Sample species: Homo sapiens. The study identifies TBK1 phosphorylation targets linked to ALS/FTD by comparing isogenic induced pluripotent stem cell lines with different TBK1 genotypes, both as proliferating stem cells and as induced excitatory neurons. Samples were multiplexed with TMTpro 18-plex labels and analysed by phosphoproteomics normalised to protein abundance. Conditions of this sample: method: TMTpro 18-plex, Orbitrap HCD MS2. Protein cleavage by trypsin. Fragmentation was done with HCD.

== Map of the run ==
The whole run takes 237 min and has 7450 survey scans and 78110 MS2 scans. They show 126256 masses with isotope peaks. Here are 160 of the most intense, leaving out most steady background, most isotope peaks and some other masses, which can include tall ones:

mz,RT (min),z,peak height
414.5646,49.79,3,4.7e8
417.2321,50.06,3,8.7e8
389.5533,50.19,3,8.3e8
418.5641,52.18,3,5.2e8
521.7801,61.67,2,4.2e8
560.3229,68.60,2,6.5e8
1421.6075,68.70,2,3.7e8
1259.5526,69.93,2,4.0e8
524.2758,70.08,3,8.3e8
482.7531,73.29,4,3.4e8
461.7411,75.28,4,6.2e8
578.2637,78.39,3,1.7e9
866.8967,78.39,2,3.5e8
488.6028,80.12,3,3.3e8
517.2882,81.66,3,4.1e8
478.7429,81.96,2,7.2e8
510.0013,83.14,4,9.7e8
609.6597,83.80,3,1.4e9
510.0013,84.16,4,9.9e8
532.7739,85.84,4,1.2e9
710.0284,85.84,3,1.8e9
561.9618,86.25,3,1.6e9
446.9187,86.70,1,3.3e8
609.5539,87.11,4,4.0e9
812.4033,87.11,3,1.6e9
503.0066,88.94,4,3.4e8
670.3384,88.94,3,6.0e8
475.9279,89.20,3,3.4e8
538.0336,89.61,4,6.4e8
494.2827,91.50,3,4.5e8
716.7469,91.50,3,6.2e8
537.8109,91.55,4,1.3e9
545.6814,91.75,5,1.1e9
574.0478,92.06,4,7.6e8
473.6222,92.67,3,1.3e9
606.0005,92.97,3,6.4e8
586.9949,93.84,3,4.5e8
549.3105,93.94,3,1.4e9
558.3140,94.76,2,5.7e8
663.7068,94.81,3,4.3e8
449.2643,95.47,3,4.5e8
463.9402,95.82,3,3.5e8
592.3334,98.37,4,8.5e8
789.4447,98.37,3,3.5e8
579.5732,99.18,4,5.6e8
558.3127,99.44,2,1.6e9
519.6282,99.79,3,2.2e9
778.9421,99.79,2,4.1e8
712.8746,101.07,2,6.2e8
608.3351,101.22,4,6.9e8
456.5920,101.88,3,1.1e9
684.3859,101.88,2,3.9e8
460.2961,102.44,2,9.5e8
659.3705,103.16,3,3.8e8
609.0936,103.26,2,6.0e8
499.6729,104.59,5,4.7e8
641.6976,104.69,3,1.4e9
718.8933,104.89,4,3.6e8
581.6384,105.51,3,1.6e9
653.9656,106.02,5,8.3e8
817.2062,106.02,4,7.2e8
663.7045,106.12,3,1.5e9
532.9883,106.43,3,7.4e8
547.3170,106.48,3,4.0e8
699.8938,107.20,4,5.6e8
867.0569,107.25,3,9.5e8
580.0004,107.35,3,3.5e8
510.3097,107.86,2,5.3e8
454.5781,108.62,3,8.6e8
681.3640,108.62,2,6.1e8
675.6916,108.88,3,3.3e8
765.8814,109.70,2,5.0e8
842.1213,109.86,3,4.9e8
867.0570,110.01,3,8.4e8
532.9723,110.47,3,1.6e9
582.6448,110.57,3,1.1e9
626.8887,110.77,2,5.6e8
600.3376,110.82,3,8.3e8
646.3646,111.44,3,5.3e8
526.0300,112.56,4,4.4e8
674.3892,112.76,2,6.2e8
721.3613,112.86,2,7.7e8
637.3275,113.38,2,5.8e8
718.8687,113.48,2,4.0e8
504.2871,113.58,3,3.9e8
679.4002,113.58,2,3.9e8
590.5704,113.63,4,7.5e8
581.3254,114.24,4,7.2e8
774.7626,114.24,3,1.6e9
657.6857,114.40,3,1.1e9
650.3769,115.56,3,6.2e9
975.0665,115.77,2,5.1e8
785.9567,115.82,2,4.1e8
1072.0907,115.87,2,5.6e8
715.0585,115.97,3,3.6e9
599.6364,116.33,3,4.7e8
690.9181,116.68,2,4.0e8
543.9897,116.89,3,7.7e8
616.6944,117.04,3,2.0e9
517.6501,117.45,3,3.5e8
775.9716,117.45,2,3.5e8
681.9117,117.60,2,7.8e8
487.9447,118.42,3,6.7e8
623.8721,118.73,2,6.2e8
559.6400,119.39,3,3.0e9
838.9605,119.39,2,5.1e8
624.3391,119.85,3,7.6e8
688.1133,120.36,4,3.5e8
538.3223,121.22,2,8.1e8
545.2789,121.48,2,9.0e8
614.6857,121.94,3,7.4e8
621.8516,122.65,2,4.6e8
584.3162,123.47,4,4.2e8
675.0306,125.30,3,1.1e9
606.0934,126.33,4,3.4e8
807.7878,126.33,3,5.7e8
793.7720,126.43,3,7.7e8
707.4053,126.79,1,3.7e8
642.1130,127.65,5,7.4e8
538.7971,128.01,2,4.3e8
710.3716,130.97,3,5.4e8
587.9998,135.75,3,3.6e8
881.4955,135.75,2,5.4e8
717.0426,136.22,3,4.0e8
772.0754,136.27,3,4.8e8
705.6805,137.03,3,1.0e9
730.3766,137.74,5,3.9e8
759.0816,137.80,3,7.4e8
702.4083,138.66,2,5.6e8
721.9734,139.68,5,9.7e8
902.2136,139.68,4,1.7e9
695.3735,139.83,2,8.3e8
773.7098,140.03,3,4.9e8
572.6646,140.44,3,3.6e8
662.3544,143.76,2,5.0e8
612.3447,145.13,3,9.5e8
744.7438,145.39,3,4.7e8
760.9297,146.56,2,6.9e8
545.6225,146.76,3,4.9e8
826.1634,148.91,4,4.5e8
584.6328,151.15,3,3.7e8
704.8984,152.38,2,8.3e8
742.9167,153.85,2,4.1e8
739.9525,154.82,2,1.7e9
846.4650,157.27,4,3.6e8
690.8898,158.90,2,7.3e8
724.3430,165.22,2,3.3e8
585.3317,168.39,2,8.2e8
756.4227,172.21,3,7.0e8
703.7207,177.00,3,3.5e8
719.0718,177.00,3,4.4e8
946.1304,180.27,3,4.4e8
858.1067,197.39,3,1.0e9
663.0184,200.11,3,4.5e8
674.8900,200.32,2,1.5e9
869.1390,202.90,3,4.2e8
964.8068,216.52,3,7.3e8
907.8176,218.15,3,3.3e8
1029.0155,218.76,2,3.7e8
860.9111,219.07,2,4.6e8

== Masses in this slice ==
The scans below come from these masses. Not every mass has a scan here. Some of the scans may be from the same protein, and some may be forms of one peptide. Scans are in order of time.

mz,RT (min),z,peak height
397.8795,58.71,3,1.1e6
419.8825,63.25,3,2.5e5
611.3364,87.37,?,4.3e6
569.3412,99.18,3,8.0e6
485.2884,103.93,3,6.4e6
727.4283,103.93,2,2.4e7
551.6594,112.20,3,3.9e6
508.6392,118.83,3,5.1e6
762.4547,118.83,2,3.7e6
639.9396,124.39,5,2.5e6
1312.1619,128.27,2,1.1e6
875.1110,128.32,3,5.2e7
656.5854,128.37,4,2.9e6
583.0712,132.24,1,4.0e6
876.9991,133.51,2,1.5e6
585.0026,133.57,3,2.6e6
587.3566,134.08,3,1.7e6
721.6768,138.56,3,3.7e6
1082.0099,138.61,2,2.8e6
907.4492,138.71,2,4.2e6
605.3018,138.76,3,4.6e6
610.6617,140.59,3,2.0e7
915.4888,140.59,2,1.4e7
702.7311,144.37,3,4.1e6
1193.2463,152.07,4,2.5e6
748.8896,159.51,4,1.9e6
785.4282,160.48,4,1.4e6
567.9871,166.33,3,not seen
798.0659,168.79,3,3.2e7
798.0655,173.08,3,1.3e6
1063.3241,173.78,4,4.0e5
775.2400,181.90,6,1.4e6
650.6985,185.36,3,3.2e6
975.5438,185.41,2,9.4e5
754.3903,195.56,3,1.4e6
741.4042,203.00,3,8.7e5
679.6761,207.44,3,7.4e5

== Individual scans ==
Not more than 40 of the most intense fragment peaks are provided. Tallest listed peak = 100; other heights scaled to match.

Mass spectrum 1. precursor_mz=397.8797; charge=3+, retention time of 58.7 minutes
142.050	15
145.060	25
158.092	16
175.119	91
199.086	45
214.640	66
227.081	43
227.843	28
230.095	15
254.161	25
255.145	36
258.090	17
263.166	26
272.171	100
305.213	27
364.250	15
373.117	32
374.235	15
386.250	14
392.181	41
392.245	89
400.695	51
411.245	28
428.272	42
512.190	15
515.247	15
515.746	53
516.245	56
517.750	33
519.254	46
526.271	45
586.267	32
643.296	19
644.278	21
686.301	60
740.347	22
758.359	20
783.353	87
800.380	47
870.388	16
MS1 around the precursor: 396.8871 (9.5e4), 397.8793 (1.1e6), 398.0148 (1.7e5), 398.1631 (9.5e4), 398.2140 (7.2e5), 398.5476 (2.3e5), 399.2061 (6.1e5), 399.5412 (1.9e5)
Explained peaks: 175.119 y1 | 272.171 y2 | 428.272 y3 | 214.640 y3(2+) | 800.380 y6 | 400.695 y6(2+) | 392.245 b1 | 158.092 y1-17 | 254.161 y2-18 | 255.145 y2-17 | 411.245 y3-17 | 526.271 y4-17 | 686.301 y5-17 | 783.353 y6-17 | 392.181 y6-17(2+) | 364.250 a1 | 230.095 internal PC[Carbamidomethyl]-28 | 258.090 internal PC[Carbamidomethyl] | 373.117 internal PC[Carbamidomethyl]D | 305.213 cleaved tag
Sequence: [TMTpro]-SPC[Carbamidomethyl]DRPR (confidence 0.99)

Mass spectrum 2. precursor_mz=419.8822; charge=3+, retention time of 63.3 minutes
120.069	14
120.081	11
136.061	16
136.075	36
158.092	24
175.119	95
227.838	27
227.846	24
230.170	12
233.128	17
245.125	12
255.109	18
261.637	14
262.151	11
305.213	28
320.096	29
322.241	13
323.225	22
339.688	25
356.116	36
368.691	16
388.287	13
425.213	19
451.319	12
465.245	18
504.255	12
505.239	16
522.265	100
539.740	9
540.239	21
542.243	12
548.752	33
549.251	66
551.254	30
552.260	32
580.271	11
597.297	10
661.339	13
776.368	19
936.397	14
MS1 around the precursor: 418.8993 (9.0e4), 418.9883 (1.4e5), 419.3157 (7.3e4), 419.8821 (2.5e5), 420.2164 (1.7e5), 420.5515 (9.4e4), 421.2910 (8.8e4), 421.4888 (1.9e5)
Explained peaks: 175.119 y1 | 262.151 y2 | 425.213 y3 | 522.265 y4 | 261.637 y4(2+) | 339.688 y5(2+) | 465.245 b1 | 580.271 b2 | 368.691 b3(2+) | 158.092 y1-17 | 245.125 y2-17 | 504.255 y4-18 | 505.239 y4-17 | 661.339 y5-17 | 776.368 y6-17 | 136.075 imm. Y | 305.213 cleaved tag
Sequence: [TMTpro]-C[Carbamidomethyl]DRPYSR (confidence 0.99)

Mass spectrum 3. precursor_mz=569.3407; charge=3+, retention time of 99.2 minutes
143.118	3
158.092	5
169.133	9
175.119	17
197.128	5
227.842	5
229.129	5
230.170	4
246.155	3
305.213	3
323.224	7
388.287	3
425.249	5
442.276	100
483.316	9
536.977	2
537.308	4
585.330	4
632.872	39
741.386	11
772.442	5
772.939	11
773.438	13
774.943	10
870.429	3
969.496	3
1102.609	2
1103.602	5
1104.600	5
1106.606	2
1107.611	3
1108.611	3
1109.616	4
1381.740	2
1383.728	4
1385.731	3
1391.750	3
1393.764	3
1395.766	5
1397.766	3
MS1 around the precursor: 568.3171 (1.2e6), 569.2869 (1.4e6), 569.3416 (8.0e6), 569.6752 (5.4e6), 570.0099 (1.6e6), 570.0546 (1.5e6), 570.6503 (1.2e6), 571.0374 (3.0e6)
Explained peaks: 175.119 y1 | 246.155 y2 | 442.276 y4 | 741.386 y7 | 870.429 y8 | 969.496 y9 | 483.316 b3(2+) | 632.872 b6(2+) | 158.092 y1-17 | 229.129 y2-17 | 425.249 y4-17 | 169.133 internal PV-28 | 197.128 internal PV | 305.213 cleaved tag
Sequence: [TMTpro]-K[TMTpro]VEPSDPVAR (confidence 0.99)

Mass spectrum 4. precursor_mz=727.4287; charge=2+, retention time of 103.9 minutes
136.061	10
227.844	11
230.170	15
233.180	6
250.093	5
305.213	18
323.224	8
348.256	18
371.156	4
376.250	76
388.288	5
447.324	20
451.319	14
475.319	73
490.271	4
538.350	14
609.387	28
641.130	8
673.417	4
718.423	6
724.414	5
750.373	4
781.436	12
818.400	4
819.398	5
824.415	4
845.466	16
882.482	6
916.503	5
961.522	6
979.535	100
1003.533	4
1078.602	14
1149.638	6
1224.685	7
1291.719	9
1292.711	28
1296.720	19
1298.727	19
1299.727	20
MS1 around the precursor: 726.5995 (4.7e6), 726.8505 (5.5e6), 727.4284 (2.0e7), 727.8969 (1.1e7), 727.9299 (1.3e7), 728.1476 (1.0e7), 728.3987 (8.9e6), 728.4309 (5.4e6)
Explained peaks: 451.319 y1 | 538.350 y2 | 609.387 y3 | 724.414 y4 | 781.436 y5 | 882.482 y6 | 979.535 y7 | 490.271 y7(2+) | 1078.602 y8 | 376.250 b1 | 475.319 b2 | 673.417 b4 | 845.466 b6 | 916.503 b7 | 1003.533 b8 | 961.522 y7-18 | 348.256 a1 | 447.324 a2 | 718.423 precursor-18(2+) | 371.156 internal PTGD | 305.213 cleaved tag
Sequence: [TMTpro]-AVPTGDASK[TMTpro] (confidence 0.99)

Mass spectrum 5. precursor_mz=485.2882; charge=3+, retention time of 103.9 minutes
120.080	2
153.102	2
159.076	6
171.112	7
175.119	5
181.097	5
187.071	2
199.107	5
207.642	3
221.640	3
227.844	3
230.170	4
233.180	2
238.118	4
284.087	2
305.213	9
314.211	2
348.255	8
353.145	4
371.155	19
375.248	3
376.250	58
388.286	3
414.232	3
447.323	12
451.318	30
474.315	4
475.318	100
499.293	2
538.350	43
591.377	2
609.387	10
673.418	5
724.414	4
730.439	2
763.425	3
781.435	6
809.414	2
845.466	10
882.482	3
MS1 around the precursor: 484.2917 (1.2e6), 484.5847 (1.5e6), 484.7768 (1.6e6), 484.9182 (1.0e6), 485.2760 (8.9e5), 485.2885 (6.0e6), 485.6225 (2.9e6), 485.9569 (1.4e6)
Same neutral mass as scan 4, in a different charge state and at about the same time. The peaks in common include scan 4's b4, b6, y1, y2, y3, y4, y5 and y6.
Explained peaks: 451.318 y1 | 538.350 y2 | 609.387 y3 | 724.414 y4 | 781.435 y5 | 882.482 y6 | 376.250 b1 | 475.318 b2 | 673.418 b4 | 730.439 b5 | 845.466 b6 | 591.377 y3-18 | 763.425 y5-18 | 348.255 a1 | 447.323 a2 | 159.076 internal TG | 171.112 internal PT-28 | 181.097 internal PT-18 | 187.071 internal DA | 199.107 internal PT | 371.155 internal PTGD | 305.213 cleaved tag
Sequence: [TMTpro]-AVPTGDASK[TMTpro] (confidence 0.99)

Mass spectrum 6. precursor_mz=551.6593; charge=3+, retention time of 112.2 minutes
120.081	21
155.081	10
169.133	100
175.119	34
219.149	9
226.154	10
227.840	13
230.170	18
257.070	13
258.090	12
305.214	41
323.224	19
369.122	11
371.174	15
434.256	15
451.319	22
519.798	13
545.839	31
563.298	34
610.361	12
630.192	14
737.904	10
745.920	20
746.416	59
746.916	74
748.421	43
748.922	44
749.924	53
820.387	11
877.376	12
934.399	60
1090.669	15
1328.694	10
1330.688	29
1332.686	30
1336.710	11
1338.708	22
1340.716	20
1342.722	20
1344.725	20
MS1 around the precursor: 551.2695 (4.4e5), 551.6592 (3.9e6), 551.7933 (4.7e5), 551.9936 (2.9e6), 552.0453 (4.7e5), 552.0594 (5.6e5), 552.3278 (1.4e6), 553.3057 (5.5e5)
Explained peaks: 175.119 y1 | 1090.669 y6 | 545.839 y6(2+) | 610.361 y7(2+) | 434.256 b1 | 563.298 b2 | 820.387 b4 | 305.214 cleaved tag
Sequence: [TMTpro]-EEPC[Carbamidomethyl]LLK[TMTpro]R (confidence 0.90)

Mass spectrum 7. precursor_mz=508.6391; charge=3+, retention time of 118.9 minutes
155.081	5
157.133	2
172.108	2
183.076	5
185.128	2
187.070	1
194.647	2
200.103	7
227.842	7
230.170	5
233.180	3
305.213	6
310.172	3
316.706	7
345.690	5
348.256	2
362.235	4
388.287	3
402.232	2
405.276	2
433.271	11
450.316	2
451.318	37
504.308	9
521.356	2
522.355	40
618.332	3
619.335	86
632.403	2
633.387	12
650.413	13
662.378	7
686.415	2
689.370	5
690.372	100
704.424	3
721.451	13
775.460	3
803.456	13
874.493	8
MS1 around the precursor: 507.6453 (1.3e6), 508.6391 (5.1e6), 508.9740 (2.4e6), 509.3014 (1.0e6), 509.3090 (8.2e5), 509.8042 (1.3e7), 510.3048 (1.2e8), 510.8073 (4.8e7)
Explained peaks: 451.318 y1 | 522.355 y2 | 650.413 y3 | 721.451 y4 | 362.235 b1 | 433.271 b2 | 504.308 b3 | 619.335 b4 | 690.372 b5 | 803.456 b6 | 874.493 b7 | 632.403 y3-18 | 633.387 y3-17 | 704.424 y4-17 | 405.276 a2 | 662.378 a5 | 775.460 a6 | 157.133 internal AI-28 | 172.108 internal AQ-28 | 185.128 internal AI | 187.070 internal AD | 200.103 internal AQ | 305.213 cleaved tag
Sequence: [TMTpro]-GAADAIAQAK[TMTpro] (confidence 0.99)

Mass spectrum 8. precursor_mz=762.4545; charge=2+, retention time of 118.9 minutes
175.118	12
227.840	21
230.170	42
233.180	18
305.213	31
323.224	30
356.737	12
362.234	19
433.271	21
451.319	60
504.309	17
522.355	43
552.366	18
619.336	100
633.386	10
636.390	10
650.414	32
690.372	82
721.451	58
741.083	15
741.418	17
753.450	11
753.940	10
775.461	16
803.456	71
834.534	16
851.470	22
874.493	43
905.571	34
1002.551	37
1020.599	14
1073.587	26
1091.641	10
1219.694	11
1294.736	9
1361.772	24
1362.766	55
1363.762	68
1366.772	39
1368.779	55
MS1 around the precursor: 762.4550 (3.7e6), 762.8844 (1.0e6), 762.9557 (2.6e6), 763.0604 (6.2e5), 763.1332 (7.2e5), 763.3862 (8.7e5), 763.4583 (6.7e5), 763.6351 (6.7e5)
The same neutral mass as scan 7, in a different charge state and at about the same time. Recurring here: scan 7's b4, b5, b6, b7, y1, y2, y3 and y4.
Explained peaks: 451.319 y1 | 522.355 y2 | 650.414 y3 | 721.451 y4 | 834.534 y5 | 905.571 y6 | 1020.599 y7 | 1091.641 y8 | 362.234 b1 | 433.271 b2 | 504.309 b3 | 619.336 b4 | 690.372 b5 | 803.456 b6 | 874.493 b7 | 1002.551 b8 | 1073.587 b9 | 633.386 y3-17 | 775.461 a6 | 753.450 precursor-18(2+) | 753.940 precursor-17(2+) | 305.213 cleaved tag
Sequence: [TMTpro]-GAADAIAQAK[TMTpro] (confidence 0.99)

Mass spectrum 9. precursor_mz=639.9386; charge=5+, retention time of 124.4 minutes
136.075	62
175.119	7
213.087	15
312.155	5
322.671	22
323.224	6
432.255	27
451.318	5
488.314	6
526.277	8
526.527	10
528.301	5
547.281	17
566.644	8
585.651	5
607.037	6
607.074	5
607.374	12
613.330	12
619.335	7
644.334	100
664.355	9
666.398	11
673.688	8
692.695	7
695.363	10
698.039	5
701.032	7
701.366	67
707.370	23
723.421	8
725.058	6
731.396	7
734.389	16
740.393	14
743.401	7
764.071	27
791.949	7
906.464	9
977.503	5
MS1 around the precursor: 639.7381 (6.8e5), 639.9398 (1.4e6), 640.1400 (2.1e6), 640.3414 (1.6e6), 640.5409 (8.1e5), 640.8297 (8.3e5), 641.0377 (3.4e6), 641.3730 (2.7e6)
Explained peaks: 175.119 y1 | 432.255 y4 | 547.281 y5 | 644.334 y6 | 322.671 y6(2+) | 743.401 y7 | 906.464 y8 | 977.503 y9 | 488.314 b3(2+) | 666.398 b6(2+) | 723.421 b7(2+) | 791.949 b8(2+) | 528.301 b8(3+) | 566.644 b9(3+) | 585.651 b10(3+) | 619.335 b11(3+) | 673.688 b12(3+) | 707.370 b13(3+) | 740.393 b14(3+) | 764.071 b15(3+) | 213.087 internal PD | 312.155 internal VPD | 136.075 imm. Y
Sequence: [TMTpro]-K[TMTpro]THIQDNHDGTYTVAYVPDVTGR (confidence 0.99)

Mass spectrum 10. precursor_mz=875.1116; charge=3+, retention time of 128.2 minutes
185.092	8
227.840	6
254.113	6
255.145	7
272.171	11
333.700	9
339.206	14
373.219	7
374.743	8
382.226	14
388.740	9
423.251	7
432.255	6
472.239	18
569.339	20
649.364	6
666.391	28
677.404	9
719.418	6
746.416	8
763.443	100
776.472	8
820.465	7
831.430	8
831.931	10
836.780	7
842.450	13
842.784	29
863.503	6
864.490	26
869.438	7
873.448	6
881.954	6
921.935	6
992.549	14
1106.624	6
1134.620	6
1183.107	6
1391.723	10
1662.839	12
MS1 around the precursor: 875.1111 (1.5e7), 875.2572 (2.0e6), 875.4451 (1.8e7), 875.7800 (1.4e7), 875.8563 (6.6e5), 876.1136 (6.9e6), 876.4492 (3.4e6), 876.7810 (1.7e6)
Explained peaks: 272.171 y2 | 373.219 y3 | 569.339 y5 | 666.391 y6 | 333.700 y6(2+) | 763.443 y7 | 382.226 y7(2+) | 864.490 y8 | 992.549 y9 | 1391.723 y13 | 1662.839 y16 | 831.931 y16(2+) | 255.145 y2-17 | 649.364 y6-17 | 746.416 y7-17 | 677.404 b3-98 | 339.206 b3-98(2+) | 776.472 b4-98 | 388.740 b4-98(2+) | 863.503 b5-98 | 432.255 b5-98(2+) | 472.239 b5-18(2+) | 1134.620 b8-98 | 831.430 b13-98(2+) | 881.954 b14-98(2+) | 921.935 b14-18(2+) | 842.450 precursor-98(3+) | 869.438 precursor-17(3+) | 185.092 internal SP | 842.784 precursor-98(3+) 13C
Sequence: [TMTpro]-RFS[Phospho]VSPSSPSSQQTPPPVTPR (confidence 0.99)

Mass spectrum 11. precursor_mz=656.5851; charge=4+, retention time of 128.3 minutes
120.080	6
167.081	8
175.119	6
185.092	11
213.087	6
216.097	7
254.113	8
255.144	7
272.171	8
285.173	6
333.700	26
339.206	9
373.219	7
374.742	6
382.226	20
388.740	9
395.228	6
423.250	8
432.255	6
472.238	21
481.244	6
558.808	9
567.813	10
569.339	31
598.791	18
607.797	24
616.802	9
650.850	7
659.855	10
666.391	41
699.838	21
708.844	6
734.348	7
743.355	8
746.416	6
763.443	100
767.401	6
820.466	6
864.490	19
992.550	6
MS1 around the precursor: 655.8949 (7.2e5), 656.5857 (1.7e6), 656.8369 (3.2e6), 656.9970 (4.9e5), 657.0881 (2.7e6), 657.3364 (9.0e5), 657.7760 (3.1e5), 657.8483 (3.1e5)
Same neutral mass as scan 10, in a different charge state and at about the same time. Shared peaks include scan 10's y3, y5, y6, y6(2+), y7, y7(2+), y8 and y9.
Explained peaks: 175.119 y1 | 272.171 y2 | 373.219 y3 | 569.339 y5 | 285.173 y5(2+) | 666.391 y6 | 333.700 y6(2+) | 763.443 y7 | 382.226 y7(2+) | 864.490 y8 | 992.550 y9 | 481.244 b5(2+) | 616.802 b8(2+) | 708.844 b10(2+) | 255.144 y2-17 | 746.416 y7-17 | 339.206 b3-98(2+) | 388.740 b4-98(2+) | 432.255 b5-98(2+) | 472.238 b5-18(2+) | 567.813 b8-98(2+) | 607.797 b8-18(2+) | 659.855 b10-98(2+) | 699.838 b10-18(2+) | 743.355 b11-18(2+) | 767.401 b12-98(2+) | 167.081 internal SP-18 | 185.092 internal SP | 216.097 internal SQ | 395.228 internal PPVT | 120.080 imm. F
Sequence: [TMTpro]-RFS[Phospho]VSPSSPSSQQTPPPVTPR (confidence 0.95)

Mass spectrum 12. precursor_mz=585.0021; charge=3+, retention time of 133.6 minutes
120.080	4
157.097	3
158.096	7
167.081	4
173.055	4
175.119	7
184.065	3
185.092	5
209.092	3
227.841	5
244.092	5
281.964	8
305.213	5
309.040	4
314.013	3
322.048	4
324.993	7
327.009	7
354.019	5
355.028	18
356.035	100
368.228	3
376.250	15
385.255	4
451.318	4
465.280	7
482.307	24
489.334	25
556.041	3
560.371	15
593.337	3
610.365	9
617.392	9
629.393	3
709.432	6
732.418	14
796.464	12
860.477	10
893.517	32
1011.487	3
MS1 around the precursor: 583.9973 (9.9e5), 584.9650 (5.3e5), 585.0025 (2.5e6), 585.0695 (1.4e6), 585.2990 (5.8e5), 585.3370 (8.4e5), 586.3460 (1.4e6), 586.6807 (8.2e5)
Explained peaks: 175.119 y1 | 385.255 y3 | 482.307 y4 | 610.365 y5 | 709.432 y6 | 796.464 y7 | 893.517 y8 | 376.250 b1 | 489.334 b2 | 560.371 b3 | 617.392 b4 | 732.418 b5 | 860.477 b6 | 368.228 y3-17 | 465.280 y4-17 | 593.337 y5-17 | 157.097 internal PS-28 | 167.081 internal PS-18 | 173.055 internal GD | 185.092 internal PS | 244.092 internal DQ | 305.213 cleaved tag
Sequence: [TMTpro]-ALAGDQPSVQPPLR (confidence 0.99)

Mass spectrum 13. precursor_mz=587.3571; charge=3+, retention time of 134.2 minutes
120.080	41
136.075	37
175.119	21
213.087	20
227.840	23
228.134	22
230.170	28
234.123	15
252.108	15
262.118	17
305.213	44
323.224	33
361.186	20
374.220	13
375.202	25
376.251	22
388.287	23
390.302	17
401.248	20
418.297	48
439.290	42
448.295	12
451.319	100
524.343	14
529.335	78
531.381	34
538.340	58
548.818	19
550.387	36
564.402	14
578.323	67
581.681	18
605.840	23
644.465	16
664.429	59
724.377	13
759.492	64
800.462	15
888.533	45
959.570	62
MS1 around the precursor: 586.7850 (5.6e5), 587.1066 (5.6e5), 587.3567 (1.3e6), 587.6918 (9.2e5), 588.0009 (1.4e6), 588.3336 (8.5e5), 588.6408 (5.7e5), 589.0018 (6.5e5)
Explained peaks: 451.319 y1 | 550.387 y2 | 664.429 y3 | 401.248 y4(2+) | 418.297 b1 | 531.381 b2 | 644.465 b3 | 759.492 b4 | 888.533 b5 | 959.570 b6 | 548.818 b7(2+) | 605.840 b8(2+) | 390.302 a1 | 581.681 precursor-17(3+) | 252.108 internal HN | 305.213 cleaved tag
Sequence: [TMTpro]-IILDEAHNVK[TMTpro] (confidence 0.99)

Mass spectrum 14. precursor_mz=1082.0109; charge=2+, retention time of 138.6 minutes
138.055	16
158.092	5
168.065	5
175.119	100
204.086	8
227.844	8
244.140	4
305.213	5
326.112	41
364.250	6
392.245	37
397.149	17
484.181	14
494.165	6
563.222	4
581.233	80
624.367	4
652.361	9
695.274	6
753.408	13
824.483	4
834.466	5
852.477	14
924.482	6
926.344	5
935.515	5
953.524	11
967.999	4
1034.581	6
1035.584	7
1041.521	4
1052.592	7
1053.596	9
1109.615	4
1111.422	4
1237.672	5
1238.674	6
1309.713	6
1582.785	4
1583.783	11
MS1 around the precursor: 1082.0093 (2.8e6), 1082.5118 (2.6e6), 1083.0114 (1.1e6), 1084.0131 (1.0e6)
Explained peaks: 175.119 y1 | 326.112 y2 | 397.149 y3 | 484.181 y4 | 581.233 y5 | 695.274 y6 | 926.344 y8 | 1111.422 y10 | 392.245 b1 | 652.361 b3 | 753.408 b4 | 852.477 b5 | 953.524 b6 | 1052.592 b7 | 1109.615 b8 | 1237.672 b9 | 1582.785 b12 | 158.092 y1-17 | 563.222 y5-18 | 834.466 b5-18 | 935.515 b6-18 | 1034.581 b7-18 | 364.250 a1 | 624.367 a3 | 824.483 a5 | 305.213 cleaved tag | 1035.584 b7-18 13C | 1053.596 b7 13C | 1238.674 b9 13C
Sequence: [TMTpro]-SPYTVTVGQAC[Carbamidomethyl]NPSAC[Trioxidation]R (confidence 0.90)

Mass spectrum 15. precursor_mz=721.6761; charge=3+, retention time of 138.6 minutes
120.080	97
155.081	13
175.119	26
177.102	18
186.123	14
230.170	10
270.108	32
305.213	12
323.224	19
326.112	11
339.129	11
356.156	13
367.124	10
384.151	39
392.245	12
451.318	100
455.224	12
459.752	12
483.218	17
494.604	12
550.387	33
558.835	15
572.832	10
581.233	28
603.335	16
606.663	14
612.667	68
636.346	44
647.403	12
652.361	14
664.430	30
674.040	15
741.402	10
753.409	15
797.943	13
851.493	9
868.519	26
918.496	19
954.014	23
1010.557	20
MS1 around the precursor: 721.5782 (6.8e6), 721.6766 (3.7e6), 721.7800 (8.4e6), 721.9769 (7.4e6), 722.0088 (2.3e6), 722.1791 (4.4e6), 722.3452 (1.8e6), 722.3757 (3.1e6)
Explained peaks: 175.119 y1 | 326.112 y2 | 581.233 y5 | 392.245 b1 | 652.361 b3 | 753.409 b4 | 305.213 cleaved tag
Sequence: [TMTpro]-SPYTVTVGQAC[Carbamidomethyl]NPSAC[Trioxidation]R (confidence 0.40)

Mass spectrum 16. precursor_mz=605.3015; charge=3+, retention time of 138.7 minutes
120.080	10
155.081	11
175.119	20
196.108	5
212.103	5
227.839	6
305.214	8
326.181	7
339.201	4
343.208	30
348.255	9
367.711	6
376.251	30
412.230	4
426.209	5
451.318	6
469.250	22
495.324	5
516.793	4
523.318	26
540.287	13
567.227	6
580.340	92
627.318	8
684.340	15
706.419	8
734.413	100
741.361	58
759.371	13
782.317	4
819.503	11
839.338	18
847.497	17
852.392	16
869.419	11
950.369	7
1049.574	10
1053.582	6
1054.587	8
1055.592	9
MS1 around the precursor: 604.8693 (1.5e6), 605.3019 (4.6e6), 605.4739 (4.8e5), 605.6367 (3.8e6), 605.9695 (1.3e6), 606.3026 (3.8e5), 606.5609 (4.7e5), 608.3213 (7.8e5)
Explained peaks: 175.119 y1 | 343.208 y3 | 567.227 y5 | 782.317 y8 | 839.338 y9 | 376.251 b1 | 523.318 b2 | 580.340 b3 | 734.413 b5 | 847.497 b6 | 326.181 y3-17 | 412.230 y4-98 | 469.250 y5-98 | 540.287 y6-98 | 627.318 y7-98 | 684.340 y8-98 | 741.361 y9-98 | 869.419 y10-98 | 950.369 y10-17 | 348.255 a1 | 495.324 a2 | 706.419 a5 | 819.503 a6 | 155.081 internal GP | 212.103 internal GPG | 120.080 imm. F | 305.214 cleaved tag
Sequence: [TMTpro]-AFGPGLQGGSAGS[Phospho]PAR (confidence 0.99)

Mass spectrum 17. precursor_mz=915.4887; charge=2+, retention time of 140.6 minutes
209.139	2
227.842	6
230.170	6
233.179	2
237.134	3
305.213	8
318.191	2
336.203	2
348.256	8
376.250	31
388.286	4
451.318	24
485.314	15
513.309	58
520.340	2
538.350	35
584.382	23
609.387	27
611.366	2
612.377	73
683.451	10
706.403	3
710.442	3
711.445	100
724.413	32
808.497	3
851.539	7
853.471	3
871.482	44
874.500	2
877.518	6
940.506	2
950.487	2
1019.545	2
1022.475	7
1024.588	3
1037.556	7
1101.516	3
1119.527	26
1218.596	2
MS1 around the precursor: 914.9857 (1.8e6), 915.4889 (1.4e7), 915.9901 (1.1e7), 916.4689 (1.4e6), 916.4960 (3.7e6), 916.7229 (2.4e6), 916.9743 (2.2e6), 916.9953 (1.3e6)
Explained peaks: 451.318 y1 | 538.350 y2 | 609.387 y3 | 724.413 y4 | 871.482 y5 | 1022.475 y6 | 1119.527 y7 | 1218.596 y8 | 376.250 b1 | 513.309 b2 | 612.377 b3 | 711.445 b4 | 808.497 b5 | 520.340 y2-18 | 706.403 y4-18 | 853.471 y5-18 | 1101.516 y7-18 | 348.256 a1 | 485.314 a2 | 584.382 a3 | 683.451 a4 | 209.139 internal HV-28 | 237.134 internal HV | 336.203 internal HVV | 305.213 cleaved tag
Sequence: [TMTpro]-AHVVPC[Trioxidation]FDASK[TMTpro] (confidence 0.90)

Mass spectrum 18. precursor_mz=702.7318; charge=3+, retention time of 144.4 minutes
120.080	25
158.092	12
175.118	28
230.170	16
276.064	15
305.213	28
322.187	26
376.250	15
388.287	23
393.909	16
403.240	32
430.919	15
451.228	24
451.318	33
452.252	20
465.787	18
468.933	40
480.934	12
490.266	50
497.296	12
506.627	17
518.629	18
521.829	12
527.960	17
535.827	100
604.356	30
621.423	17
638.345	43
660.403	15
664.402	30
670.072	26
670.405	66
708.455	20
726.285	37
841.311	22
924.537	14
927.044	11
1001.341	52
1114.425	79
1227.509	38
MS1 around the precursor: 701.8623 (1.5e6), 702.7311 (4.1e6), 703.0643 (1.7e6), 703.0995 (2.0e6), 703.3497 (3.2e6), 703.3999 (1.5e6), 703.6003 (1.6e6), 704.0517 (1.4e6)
Explained peaks: 451.318 y1 | 621.423 y3 | 708.455 y4 | 465.787 b6-98(2+) | 670.072 precursor-98(3+) | 305.213 cleaved tag
Sequence: [TMTpro]-RLTVSS[Phospho]LQESGLK[TMTpro] (confidence 0.45) or [TMTpro]-RLTVS[Phospho]SLQESGLK[TMTpro] (confidence 0.40)

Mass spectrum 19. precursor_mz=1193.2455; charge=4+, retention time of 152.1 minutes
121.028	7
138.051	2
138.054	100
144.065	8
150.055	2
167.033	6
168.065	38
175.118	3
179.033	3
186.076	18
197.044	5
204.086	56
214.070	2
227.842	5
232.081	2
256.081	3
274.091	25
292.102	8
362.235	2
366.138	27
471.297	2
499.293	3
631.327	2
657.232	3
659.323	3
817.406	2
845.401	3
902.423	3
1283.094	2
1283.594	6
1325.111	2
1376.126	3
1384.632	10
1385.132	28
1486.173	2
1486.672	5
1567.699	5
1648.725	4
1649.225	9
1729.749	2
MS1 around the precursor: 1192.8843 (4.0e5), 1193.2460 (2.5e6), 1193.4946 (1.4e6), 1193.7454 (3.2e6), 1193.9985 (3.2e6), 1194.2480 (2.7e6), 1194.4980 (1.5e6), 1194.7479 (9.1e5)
Explained peaks: 175.118 y1 | 362.235 b1 | 499.293 b2 | 659.323 b3 | 845.401 b4 | 902.423 b5 | 471.297 a2 | 631.327 a3 | 817.406 a4 | 138.054 ox HexNAc fragment | 144.065 ox HexNAc fragment | 168.065 ox HexNAc-2H2O | 186.076 ox HexNAc-H2O | 204.086 ox HexNAc | 274.091 ox NeuAc-H2O | 292.102 ox NeuAc | 366.138 ox HexHexNAc | 657.232 ox HexHexNAcNeuAc | 1283.094 Y0(2+) | 1384.632 Y1(2+) | 1486.173 Y2(2+) | 1385.132 Y1(2+) 13C | 1486.672 Y2(2+) 13C
Sequence: [TMTpro]-GHC[Carbamidomethyl]WGPGPTQC[Carbamidomethyl]VN[Glycan:HexNAc4Hex5NeuAc2]C[Carbamidomethyl]SQFLR (confidence 0.90)

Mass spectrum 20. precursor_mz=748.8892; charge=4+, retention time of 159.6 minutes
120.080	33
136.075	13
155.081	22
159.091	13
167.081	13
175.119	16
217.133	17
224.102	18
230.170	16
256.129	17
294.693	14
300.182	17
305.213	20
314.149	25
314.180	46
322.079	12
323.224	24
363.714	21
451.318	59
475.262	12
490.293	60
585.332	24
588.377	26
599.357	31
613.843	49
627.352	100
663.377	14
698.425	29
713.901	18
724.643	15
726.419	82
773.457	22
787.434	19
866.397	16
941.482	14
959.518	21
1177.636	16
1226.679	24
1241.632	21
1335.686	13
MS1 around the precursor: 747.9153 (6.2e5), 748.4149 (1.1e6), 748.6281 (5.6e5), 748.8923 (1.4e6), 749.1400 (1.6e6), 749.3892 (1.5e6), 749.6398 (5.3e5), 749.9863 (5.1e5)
Explained peaks: 451.318 y1 | 588.377 y2 | 294.693 y2(2+) | 773.457 y5 | 959.518 y7 | 585.332 y9(2+) | 1226.679 y10 | 613.843 y10(2+) | 663.377 y11(2+) | 713.901 y12(2+) | 787.434 y13(2+) | 490.293 b2 | 627.352 b3 | 314.180 b3(2+) | 726.419 b4 | 363.714 b4(2+) | 698.425 y4-18 | 475.262 b7-98(2+) | 599.357 a3 | 155.081 internal PG | 322.079 internal PGS[Phospho] | 120.080 imm. F | 305.213 cleaved tag
Sequence: [TMTpro]-GQHVPGS[Phospho]PFQFTVGPLGEGGAHK[TMTpro] (confidence 0.99)

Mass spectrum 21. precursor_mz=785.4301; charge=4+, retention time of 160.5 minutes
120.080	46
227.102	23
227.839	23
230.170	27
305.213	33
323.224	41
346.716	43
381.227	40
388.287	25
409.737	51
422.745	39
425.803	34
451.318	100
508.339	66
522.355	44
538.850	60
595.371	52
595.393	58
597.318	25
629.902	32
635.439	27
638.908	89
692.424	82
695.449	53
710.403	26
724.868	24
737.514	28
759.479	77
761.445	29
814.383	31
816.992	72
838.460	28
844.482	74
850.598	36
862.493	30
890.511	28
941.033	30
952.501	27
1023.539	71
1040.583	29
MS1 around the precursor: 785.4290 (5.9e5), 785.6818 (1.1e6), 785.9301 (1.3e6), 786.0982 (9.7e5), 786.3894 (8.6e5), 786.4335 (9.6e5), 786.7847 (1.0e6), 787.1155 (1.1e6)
Explained peaks: 451.318 y1 | 508.339 y2 | 595.371 y3 | 692.424 y4 | 346.716 y4(2+) | 737.514 b1 | 850.598 b2 | 425.803 b2(2+) | 538.850 b4(2+) | 595.393 b5(2+) | 638.908 b6(2+) | 695.449 b7(2+) | 759.479 b8(2+) | 816.992 b9(2+) | 890.511 b10(2+) | 941.033 b11(2+) | 1040.583 b13(2+) | 761.445 y5-98 | 381.227 y5-98(2+) | 862.493 y6-98 | 629.902 b6-18(2+) | 227.102 internal PE | 305.213 cleaved tag
Sequence: [TMTpro]-K[TMTpro]IPEISIQDM[Oxidation]TAQVTS[Phospho]PSGK[TMTpro] (confidence 0.99)

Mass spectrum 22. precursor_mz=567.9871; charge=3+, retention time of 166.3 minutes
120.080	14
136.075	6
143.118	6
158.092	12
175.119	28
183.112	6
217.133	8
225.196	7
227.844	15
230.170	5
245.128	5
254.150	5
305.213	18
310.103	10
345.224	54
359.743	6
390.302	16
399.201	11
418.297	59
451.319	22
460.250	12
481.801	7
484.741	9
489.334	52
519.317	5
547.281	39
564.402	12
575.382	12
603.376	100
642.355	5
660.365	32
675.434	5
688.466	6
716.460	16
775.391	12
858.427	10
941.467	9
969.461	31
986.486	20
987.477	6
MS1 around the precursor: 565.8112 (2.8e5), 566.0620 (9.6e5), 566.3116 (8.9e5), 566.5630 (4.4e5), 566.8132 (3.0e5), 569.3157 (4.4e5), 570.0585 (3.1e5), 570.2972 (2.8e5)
Explained peaks: 175.119 y1 | 345.224 y3 | 460.250 y4 | 547.281 y5 | 660.365 y6 | 775.391 y7 | 858.427 y8 | 986.486 y9 | 418.297 b1 | 489.334 b2 | 603.376 b3 | 716.460 b4 | 158.092 y1-17 | 642.355 y6-18 | 969.461 y9-17 | 484.741 y9-18(2+) | 390.302 a1 | 575.382 a3 | 688.466 a4 | 305.213 cleaved tag
Sequence: [TMTpro]-IANLQT[Dehydrated]DLSDGLR (confidence 0.85)

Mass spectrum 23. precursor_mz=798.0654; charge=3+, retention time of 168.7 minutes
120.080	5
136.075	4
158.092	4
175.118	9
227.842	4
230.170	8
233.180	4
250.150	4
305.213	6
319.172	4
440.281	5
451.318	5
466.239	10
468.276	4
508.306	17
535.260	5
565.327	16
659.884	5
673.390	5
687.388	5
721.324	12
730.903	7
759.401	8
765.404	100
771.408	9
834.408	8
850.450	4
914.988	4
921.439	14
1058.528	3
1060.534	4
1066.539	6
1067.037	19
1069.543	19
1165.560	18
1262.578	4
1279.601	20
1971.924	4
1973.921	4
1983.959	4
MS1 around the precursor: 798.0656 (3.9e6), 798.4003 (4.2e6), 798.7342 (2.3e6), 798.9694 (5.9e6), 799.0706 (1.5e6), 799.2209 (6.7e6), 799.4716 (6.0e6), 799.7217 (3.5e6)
Explained peaks: 175.118 y1 | 319.172 y3 | 466.239 y4 | 468.276 b1 | 508.306 b3(2+) | 565.327 b4(2+) | 687.388 b6(2+) | 730.903 b7(2+) | 158.092 y1-17 | 535.260 y5-98 | 721.324 y7-98 | 834.408 y8-98 | 921.439 y9-98 | 1165.560 y11-98 | 1279.601 y12-98 | 914.988 b11-98(2+) | 440.281 a1 | 765.404 precursor-98(3+) | 120.080 imm. F | 136.075 imm. Y | 305.213 cleaved tag
Sequence: [TMTpro]-YK[TMTpro]DNPFSLGES[Phospho]FGSR (confidence 0.99)

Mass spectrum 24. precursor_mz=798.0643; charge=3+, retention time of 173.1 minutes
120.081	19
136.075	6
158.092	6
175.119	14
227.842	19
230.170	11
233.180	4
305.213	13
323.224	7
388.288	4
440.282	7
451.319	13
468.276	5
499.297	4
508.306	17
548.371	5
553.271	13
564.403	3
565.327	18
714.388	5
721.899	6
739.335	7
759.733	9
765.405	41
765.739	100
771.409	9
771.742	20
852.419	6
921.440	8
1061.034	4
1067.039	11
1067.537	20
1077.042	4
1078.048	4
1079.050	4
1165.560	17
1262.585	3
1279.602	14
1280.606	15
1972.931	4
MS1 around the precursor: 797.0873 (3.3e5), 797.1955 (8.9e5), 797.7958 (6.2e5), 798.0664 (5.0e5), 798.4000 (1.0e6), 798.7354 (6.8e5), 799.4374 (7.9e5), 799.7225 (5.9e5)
Same precursor as scan 23, but 4 min later. A modification may sit on another residue here, which would move the fragments between the two sites. The peaks in common include scan 23's b1, b3(2+), b4(2+) and y1.
Explained peaks: 175.119 y1 | 553.271 y5 | 739.335 y7 | 852.419 y8 | 468.276 b1 | 508.306 b3(2+) | 565.327 b4(2+) | 158.092 y1-17 | 921.440 y9-98 | 1165.560 y11-98 | 1279.602 y12-98 | 499.297 b3-18(2+) | 721.899 b7-98(2+) | 440.282 a1 | 765.405 precursor-98(3+) | 120.081 imm. F | 136.075 imm. Y | 305.213 cleaved tag | 765.739 precursor-98(3+) 13C | 1280.606 y12-98 13C
Sequence: [TMTpro]-YK[TMTpro]DNPFS[Phospho]LGESFGSR (confidence 0.99)

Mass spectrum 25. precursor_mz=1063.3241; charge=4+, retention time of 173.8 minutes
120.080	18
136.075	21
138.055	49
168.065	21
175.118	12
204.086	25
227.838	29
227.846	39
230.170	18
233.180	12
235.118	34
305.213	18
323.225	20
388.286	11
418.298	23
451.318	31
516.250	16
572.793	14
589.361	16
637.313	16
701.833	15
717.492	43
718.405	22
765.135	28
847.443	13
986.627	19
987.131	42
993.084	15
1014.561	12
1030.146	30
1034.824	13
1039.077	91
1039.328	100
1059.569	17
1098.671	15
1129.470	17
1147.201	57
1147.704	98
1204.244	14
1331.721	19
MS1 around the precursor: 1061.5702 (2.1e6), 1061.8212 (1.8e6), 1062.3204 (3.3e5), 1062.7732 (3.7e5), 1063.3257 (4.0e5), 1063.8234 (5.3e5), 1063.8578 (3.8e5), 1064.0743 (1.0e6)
Explained peaks: 451.318 y1 | 717.492 y7(2+) | 986.627 y12(2+) | 1030.146 y13(2+) | 1098.671 y14(2+) | 1147.201 y15(2+) | 765.135 y15(3+) | 418.298 b1 | 589.361 b3 | 718.405 b4 | 847.443 b5 | 1129.470 b7 | 305.213 cleaved tag | 987.131 y12(2+) 13C | 1147.704 y15(2+) 13C
Sequence: [TMTpro]-IGNEES[Phospho]DLEEAC[Carbamidomethyl]ILPHSPINVDK[TMTpro]RPIAIK[TMTpro] (confidence 0.90)

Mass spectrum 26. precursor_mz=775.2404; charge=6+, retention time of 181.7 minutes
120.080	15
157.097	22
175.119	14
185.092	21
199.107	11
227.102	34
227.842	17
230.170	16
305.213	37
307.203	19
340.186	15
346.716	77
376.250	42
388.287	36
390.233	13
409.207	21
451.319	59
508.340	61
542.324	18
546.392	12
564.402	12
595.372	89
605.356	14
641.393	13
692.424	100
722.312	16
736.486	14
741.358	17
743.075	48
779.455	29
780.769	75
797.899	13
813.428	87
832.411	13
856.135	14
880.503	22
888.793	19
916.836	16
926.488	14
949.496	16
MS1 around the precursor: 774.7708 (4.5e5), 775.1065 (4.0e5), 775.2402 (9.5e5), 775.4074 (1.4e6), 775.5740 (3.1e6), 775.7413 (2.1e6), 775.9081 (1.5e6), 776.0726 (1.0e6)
Compared with scan 21, this peptide measures about 1507.71 Da heavier. Recurring here: scan 21's y1, y2, y3, y4 and y4(2+).
Explained peaks: 451.319 y1 | 508.340 y2 | 595.372 y3 | 692.424 y4 | 346.716 y4(2+) | 779.455 y5 | 390.233 y5(2+) | 880.503 y6 | 376.250 b1 | 813.428 b17(3+) | 888.793 b19(3+) | 926.488 b20(3+) | 542.324 b3-98 | 641.393 b4-98 | 741.358 b12-98(2+) | 797.899 b13-98(2+) | 157.097 internal VG | 185.092 internal SP | 199.107 internal PE-28 | 227.102 internal PE | 340.186 internal IPE | 546.392 internal LK[TMTpro] | 305.213 cleaved tag
Sequence: [TMTpro]-APS[Phospho]VANVGSHC[Carbamidomethyl]DLSLK[TMTpro]IPEISIQDM[Oxidation]TAQVTSPSGK[TMTpro] (confidence 0.85)

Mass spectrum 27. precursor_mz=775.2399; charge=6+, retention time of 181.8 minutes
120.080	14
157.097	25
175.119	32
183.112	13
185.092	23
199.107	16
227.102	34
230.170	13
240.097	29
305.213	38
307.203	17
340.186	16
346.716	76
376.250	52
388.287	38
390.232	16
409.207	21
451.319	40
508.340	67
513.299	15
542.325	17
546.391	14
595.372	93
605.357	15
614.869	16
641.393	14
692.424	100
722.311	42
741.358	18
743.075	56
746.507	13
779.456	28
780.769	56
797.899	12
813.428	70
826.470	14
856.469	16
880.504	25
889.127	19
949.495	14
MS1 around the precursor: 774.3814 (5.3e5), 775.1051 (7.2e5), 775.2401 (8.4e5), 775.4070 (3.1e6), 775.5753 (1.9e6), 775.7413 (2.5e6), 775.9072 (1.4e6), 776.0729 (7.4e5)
The same precursor as scan 26 and at about the same time. Recurring here: that scan's y1, y2, y3, y4, y4(2+), y5, y5(2+) and y6.
Explained peaks: 451.319 y1 | 508.340 y2 | 595.372 y3 | 692.424 y4 | 346.716 y4(2+) | 779.456 y5 | 390.232 y5(2+) | 880.504 y6 | 376.250 b1 | 813.428 b17(3+) | 542.325 b3-98 | 641.393 b4-98 | 826.470 b6-98 | 741.358 b12-98(2+) | 797.899 b13-98(2+) | 157.097 internal VG | 185.092 internal SP | 199.107 internal PE-28 | 227.102 internal PE | 340.186 internal IPE | 546.391 internal LK[TMTpro] | 746.507 internal LSLK[TMTpro] | 305.213 cleaved tag
Sequence: [TMTpro]-APS[Phospho]VANVGSHC[Carbamidomethyl]DLSLK[TMTpro]IPEISIQDM[Oxidation]TAQVTSPSGK[TMTpro] (confidence 0.90)

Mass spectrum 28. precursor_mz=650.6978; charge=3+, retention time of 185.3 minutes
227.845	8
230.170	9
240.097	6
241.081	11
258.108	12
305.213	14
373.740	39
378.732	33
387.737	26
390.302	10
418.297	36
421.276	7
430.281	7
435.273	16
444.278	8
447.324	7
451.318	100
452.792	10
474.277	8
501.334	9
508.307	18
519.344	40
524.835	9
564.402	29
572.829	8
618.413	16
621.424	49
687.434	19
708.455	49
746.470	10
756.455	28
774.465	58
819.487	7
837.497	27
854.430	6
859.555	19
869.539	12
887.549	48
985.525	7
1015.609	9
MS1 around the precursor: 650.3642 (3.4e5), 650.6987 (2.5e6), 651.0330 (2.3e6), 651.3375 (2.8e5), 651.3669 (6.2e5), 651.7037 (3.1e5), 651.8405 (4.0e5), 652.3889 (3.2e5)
Explained peaks: 451.318 y1 | 564.402 y2 | 621.424 y3 | 708.455 y4 | 837.497 y5 | 418.297 b1 | 519.344 b2 | 618.413 b3 | 985.525 b6 | 819.487 y5-18 | 474.277 y6-18(2+) | 501.334 b2-18 | 687.434 b4-98 | 774.465 b5-98 | 854.430 b5-18 | 887.549 b6-98 | 1015.609 b7-98 | 390.302 a1 | 240.097 internal QE-18 | 258.108 internal QE | 305.213 cleaved tag
Sequence: [TMTpro]-LTVS[Phospho]SLQESGLK[TMTpro] (confidence 0.70) or [TMTpro]-LTVSS[Phospho]LQESGLK[TMTpro] (confidence 0.25)

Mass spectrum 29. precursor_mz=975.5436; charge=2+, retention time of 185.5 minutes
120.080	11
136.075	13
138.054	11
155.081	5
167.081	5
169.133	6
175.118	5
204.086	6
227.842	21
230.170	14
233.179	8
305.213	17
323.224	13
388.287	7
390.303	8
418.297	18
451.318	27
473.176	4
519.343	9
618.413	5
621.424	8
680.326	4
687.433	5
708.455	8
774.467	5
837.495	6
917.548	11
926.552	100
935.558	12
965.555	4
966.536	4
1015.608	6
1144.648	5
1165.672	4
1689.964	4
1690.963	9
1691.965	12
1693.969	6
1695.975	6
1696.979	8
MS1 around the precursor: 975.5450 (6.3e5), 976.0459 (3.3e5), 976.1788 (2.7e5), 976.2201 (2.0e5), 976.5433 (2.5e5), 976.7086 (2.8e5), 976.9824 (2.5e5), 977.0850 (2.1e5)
Explained peaks: 451.318 y1 | 621.424 y3 | 708.455 y4 | 837.495 y5 | 965.555 y6 | 1165.672 y8 | 418.297 b1 | 519.343 b2 | 618.413 b3 | 687.433 b4-98 | 774.467 b5-98 | 1015.608 b7-98 | 1144.648 b8-98 | 390.303 a1 | 926.552 precursor-98(2+) | 966.536 precursor-18(2+) | 305.213 cleaved tag
Sequence: [TMTpro]-LTVS[Phospho]SLQESGLK[TMTpro] (confidence 0.95)

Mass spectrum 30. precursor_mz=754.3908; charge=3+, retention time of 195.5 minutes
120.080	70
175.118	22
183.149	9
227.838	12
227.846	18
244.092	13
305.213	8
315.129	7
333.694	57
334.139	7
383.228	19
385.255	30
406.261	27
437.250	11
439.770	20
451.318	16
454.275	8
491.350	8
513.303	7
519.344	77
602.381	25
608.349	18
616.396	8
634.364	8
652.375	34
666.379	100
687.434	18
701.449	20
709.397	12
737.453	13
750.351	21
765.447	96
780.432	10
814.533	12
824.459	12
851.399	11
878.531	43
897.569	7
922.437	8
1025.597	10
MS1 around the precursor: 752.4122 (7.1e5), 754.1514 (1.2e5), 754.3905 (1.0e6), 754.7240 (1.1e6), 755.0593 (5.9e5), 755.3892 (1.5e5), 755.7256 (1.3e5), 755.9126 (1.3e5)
Explained peaks: 175.118 y1 | 385.255 y3 | 750.351 y6 | 851.399 y7 | 922.437 y8 | 406.261 b1 | 519.344 b2 | 666.379 b3 | 765.447 b4 | 878.531 b5 | 1025.597 b6 | 454.275 y4-98 | 652.375 y6-98 | 824.459 y8-98 | 602.381 b3-64 | 701.449 b4-64 | 814.533 b5-64 | 491.350 a2 | 737.453 a4 | 244.092 internal DQ | 315.129 internal ADQ | 334.139 internal FAD | 120.080 imm. F | 305.213 cleaved tag
Sequence: [TMTpro]-TIM[Oxidation]VLFADQATPTS[Phospho]PIR (confidence 0.98)

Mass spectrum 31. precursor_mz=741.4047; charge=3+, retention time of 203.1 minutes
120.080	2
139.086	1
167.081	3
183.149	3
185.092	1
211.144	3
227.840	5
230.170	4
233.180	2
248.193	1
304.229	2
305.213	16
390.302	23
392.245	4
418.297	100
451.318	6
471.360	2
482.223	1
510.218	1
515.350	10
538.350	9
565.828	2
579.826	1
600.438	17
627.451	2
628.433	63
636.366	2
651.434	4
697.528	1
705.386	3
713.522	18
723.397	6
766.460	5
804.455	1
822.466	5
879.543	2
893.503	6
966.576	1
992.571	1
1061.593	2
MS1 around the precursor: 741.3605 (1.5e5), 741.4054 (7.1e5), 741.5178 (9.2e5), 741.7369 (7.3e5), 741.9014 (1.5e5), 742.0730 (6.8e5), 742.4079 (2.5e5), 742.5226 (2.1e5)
Explained peaks: 451.318 y1 | 538.350 y2 | 651.434 y3 | 766.460 y4 | 879.543 y5 | 966.576 y6 | 392.245 b1 | 636.366 b3 | 723.397 b4 | 822.466 b5 | 893.503 b6 | 992.571 b7 | 705.386 b4-18 | 804.455 b5-18 | 1061.593 b8-98 | 120.080 imm. F | 305.213 cleaved tag
Sequence: [TMTpro]-SPFSVAVS[Phospho]PSLDLSK[TMTpro] (confidence 0.99)

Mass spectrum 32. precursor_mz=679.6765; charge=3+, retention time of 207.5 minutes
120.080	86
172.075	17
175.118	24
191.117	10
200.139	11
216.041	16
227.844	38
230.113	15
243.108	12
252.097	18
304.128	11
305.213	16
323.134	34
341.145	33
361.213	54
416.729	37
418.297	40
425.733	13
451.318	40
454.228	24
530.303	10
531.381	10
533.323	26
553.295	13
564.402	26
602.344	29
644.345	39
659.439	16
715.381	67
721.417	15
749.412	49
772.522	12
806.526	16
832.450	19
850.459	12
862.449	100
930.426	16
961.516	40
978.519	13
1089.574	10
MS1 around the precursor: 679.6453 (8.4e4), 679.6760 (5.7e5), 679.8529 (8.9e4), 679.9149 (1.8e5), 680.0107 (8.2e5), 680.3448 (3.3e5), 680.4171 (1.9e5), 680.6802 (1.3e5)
Explained peaks: 175.118 y1 | 530.303 y4 | 644.345 y5 | 715.381 y6 | 862.449 y7 | 961.516 y8 | 1089.574 y9 | 418.297 b1 | 533.323 b2 | 602.344 b3-98 | 749.412 b4-98 | 850.459 b5-98 | 930.426 b5-18 | 978.519 b6-98 | 230.113 internal TQ | 243.108 internal NQ | 120.080 imm. F | 305.213 cleaved tag
Sequence: [TMTpro]-LDS[Phospho]FTQVFANQNLR (confidence 0.99)

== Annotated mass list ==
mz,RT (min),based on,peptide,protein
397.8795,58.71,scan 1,[TMTpro]-SPC[Carbamidomethyl]DRPR,HERC2
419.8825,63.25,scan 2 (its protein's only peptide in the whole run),[TMTpro]-C[Carbamidomethyl]DRPYSR,TDRD3 (rests on one peptide)
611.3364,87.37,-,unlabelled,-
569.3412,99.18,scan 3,[TMTpro]-K[TMTpro]VEPSDPVAR,TTF2
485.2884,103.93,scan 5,[TMTpro]-AVPTGDASK[TMTpro],FLNA
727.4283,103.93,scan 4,[TMTpro]-AVPTGDASK[TMTpro],FLNA
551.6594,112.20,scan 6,[TMTpro]-EEPC[Carbamidomethyl]LLK[TMTpro]R,FLNA (or a close relative)
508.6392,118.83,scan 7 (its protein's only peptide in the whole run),[TMTpro]-GAADAIAQAK[TMTpro],DPYSL4 (rests on one peptide)
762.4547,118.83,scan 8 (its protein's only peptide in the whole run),[TMTpro]-GAADAIAQAK[TMTpro],DPYSL4 (rests on one peptide)
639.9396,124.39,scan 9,[TMTpro]-K[TMTpro]THIQDNHDGTYTVAYVPDVTGR,FLNA
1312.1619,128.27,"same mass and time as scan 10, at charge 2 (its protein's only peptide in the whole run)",[TMTpro]-RFS[Phospho]VSPSSPSSQQTPPPVTPR,DOCK1 (rests on one peptide)
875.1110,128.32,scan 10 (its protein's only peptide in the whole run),[TMTpro]-RFS[Phospho]VSPSSPSSQQTPPPVTPR,DOCK1 (rests on one peptide)
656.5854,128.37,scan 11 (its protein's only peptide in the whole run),[TMTpro]-RFS[Phospho]VSPSSPSSQQTPPPVTPR,DOCK1 (rests on one peptide)
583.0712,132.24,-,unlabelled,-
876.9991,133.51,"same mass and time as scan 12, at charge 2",[TMTpro]-ALAGDQPSVQPPLR,FLNA
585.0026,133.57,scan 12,[TMTpro]-ALAGDQPSVQPPLR,FLNA
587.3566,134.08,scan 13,[TMTpro]-IILDEAHNVK[TMTpro],TTF2
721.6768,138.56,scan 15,[TMTpro]-SPYTVTVGQAC[Carbamidomethyl]NPSAC[Trioxidation]R (only a guess),"FLNA, if the peptide is right"
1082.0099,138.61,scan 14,[TMTpro]-SPYTVTVGQAC[Carbamidomethyl]NPSAC[Trioxidation]R,FLNA
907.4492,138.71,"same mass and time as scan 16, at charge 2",[TMTpro]-AFGPGLQGGSAGS[Phospho]PAR,FLNA
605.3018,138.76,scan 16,[TMTpro]-AFGPGLQGGSAGS[Phospho]PAR,FLNA
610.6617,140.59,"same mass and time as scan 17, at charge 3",[TMTpro]-AHVVPC[Trioxidation]FDASK[TMTpro],FLNA
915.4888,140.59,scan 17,[TMTpro]-AHVVPC[Trioxidation]FDASK[TMTpro],FLNA
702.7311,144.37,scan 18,[TMTpro]-RLTVSS[Phospho]LQESGLK[TMTpro] (site uncertain),FLNA
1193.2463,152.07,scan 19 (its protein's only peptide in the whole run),[TMTpro]-GHC[Carbamidomethyl]WGPGPTQC[Carbamidomethyl]VN[Glycan:HexNAc4Hex5NeuAc2]C[Carbamidomethyl]SQFLR,ERBB2 (rests on one peptide)
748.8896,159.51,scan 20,[TMTpro]-GQHVPGS[Phospho]PFQFTVGPLGEGGAHK[TMTpro],FLNA (or a close relative)
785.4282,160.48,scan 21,[TMTpro]-K[TMTpro]IPEISIQDM[Oxidation]TAQVTS[Phospho]PSGK[TMTpro],FLNA
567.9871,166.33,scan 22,[TMTpro]-IANLQT[Dehydrated]DLSDGLR,FLNA
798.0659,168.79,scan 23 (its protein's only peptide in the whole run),[TMTpro]-YK[TMTpro]DNPFSLGES[Phospho]FGSR,ARFGAP2 (rests on one peptide)
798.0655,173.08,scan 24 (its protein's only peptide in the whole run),[TMTpro]-YK[TMTpro]DNPFS[Phospho]LGESFGSR,ARFGAP2 (rests on one peptide)
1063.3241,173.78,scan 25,[TMTpro]-IGNEES[Phospho]DLEEAC[Carbamidomethyl]ILPHSPINVDK[TMTpro]RPIAIK[TMTpro],HERC2 (or a close relative)
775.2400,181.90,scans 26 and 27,[TMTpro]-APS[Phospho]VANVGSHC[Carbamidomethyl]DLSLK[TMTpro]IPEISIQDM[Oxidation]TAQVTSPSGK[TMTpro],FLNA
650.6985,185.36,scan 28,[TMTpro]-LTVS[Phospho]SLQESGLK[TMTpro] (site uncertain),FLNA
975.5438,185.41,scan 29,[TMTpro]-LTVS[Phospho]SLQESGLK[TMTpro],FLNA
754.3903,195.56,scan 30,[TMTpro]-TIM[Oxidation]VLFADQATPTS[Phospho]PIR,FLNA
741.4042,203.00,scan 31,[TMTpro]-SPFSVAVS[Phospho]PSLDLSK[TMTpro],FLNA
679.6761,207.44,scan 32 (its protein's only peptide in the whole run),[TMTpro]-LDS[Phospho]FTQVFANQNLR,TRERF1 (rests on one peptide)

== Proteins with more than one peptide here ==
- Scans 1 and 25: 2 peptides of E3 ubiquitin-protein ligase HERC2 (HERC2, O95714). These scans cover residues 1572-1600 and 4077-4083 of its 4834 residues. 1 of the peptides could also come from a close relative.
- Scans 3 and 13: 2 peptides of Transcription termination factor 2 (TTF2, Q9UNY4). These scans cover residues 404-413 and 734-743 of its 1162 residues.
- Scans 4, 5, 6, 9, 12, 14, 16, 17, 18, 20, 21, 22, 26, 27, 28, 29, 30 and 31: 15 peptides of Filamin-A (FLNA, P21333). These scans cover residues 64-76, 468-484, 847-863, 959-973, 1072-1087, 1152-1162, 1593-1615, 1636-1644, 1740-1753, 1994-2001, 2150-2184, 2218-2240 and 2334-2346 of its 2647 residues. 2 of the peptides could also come from a close relative. Scan 15 may belong here too.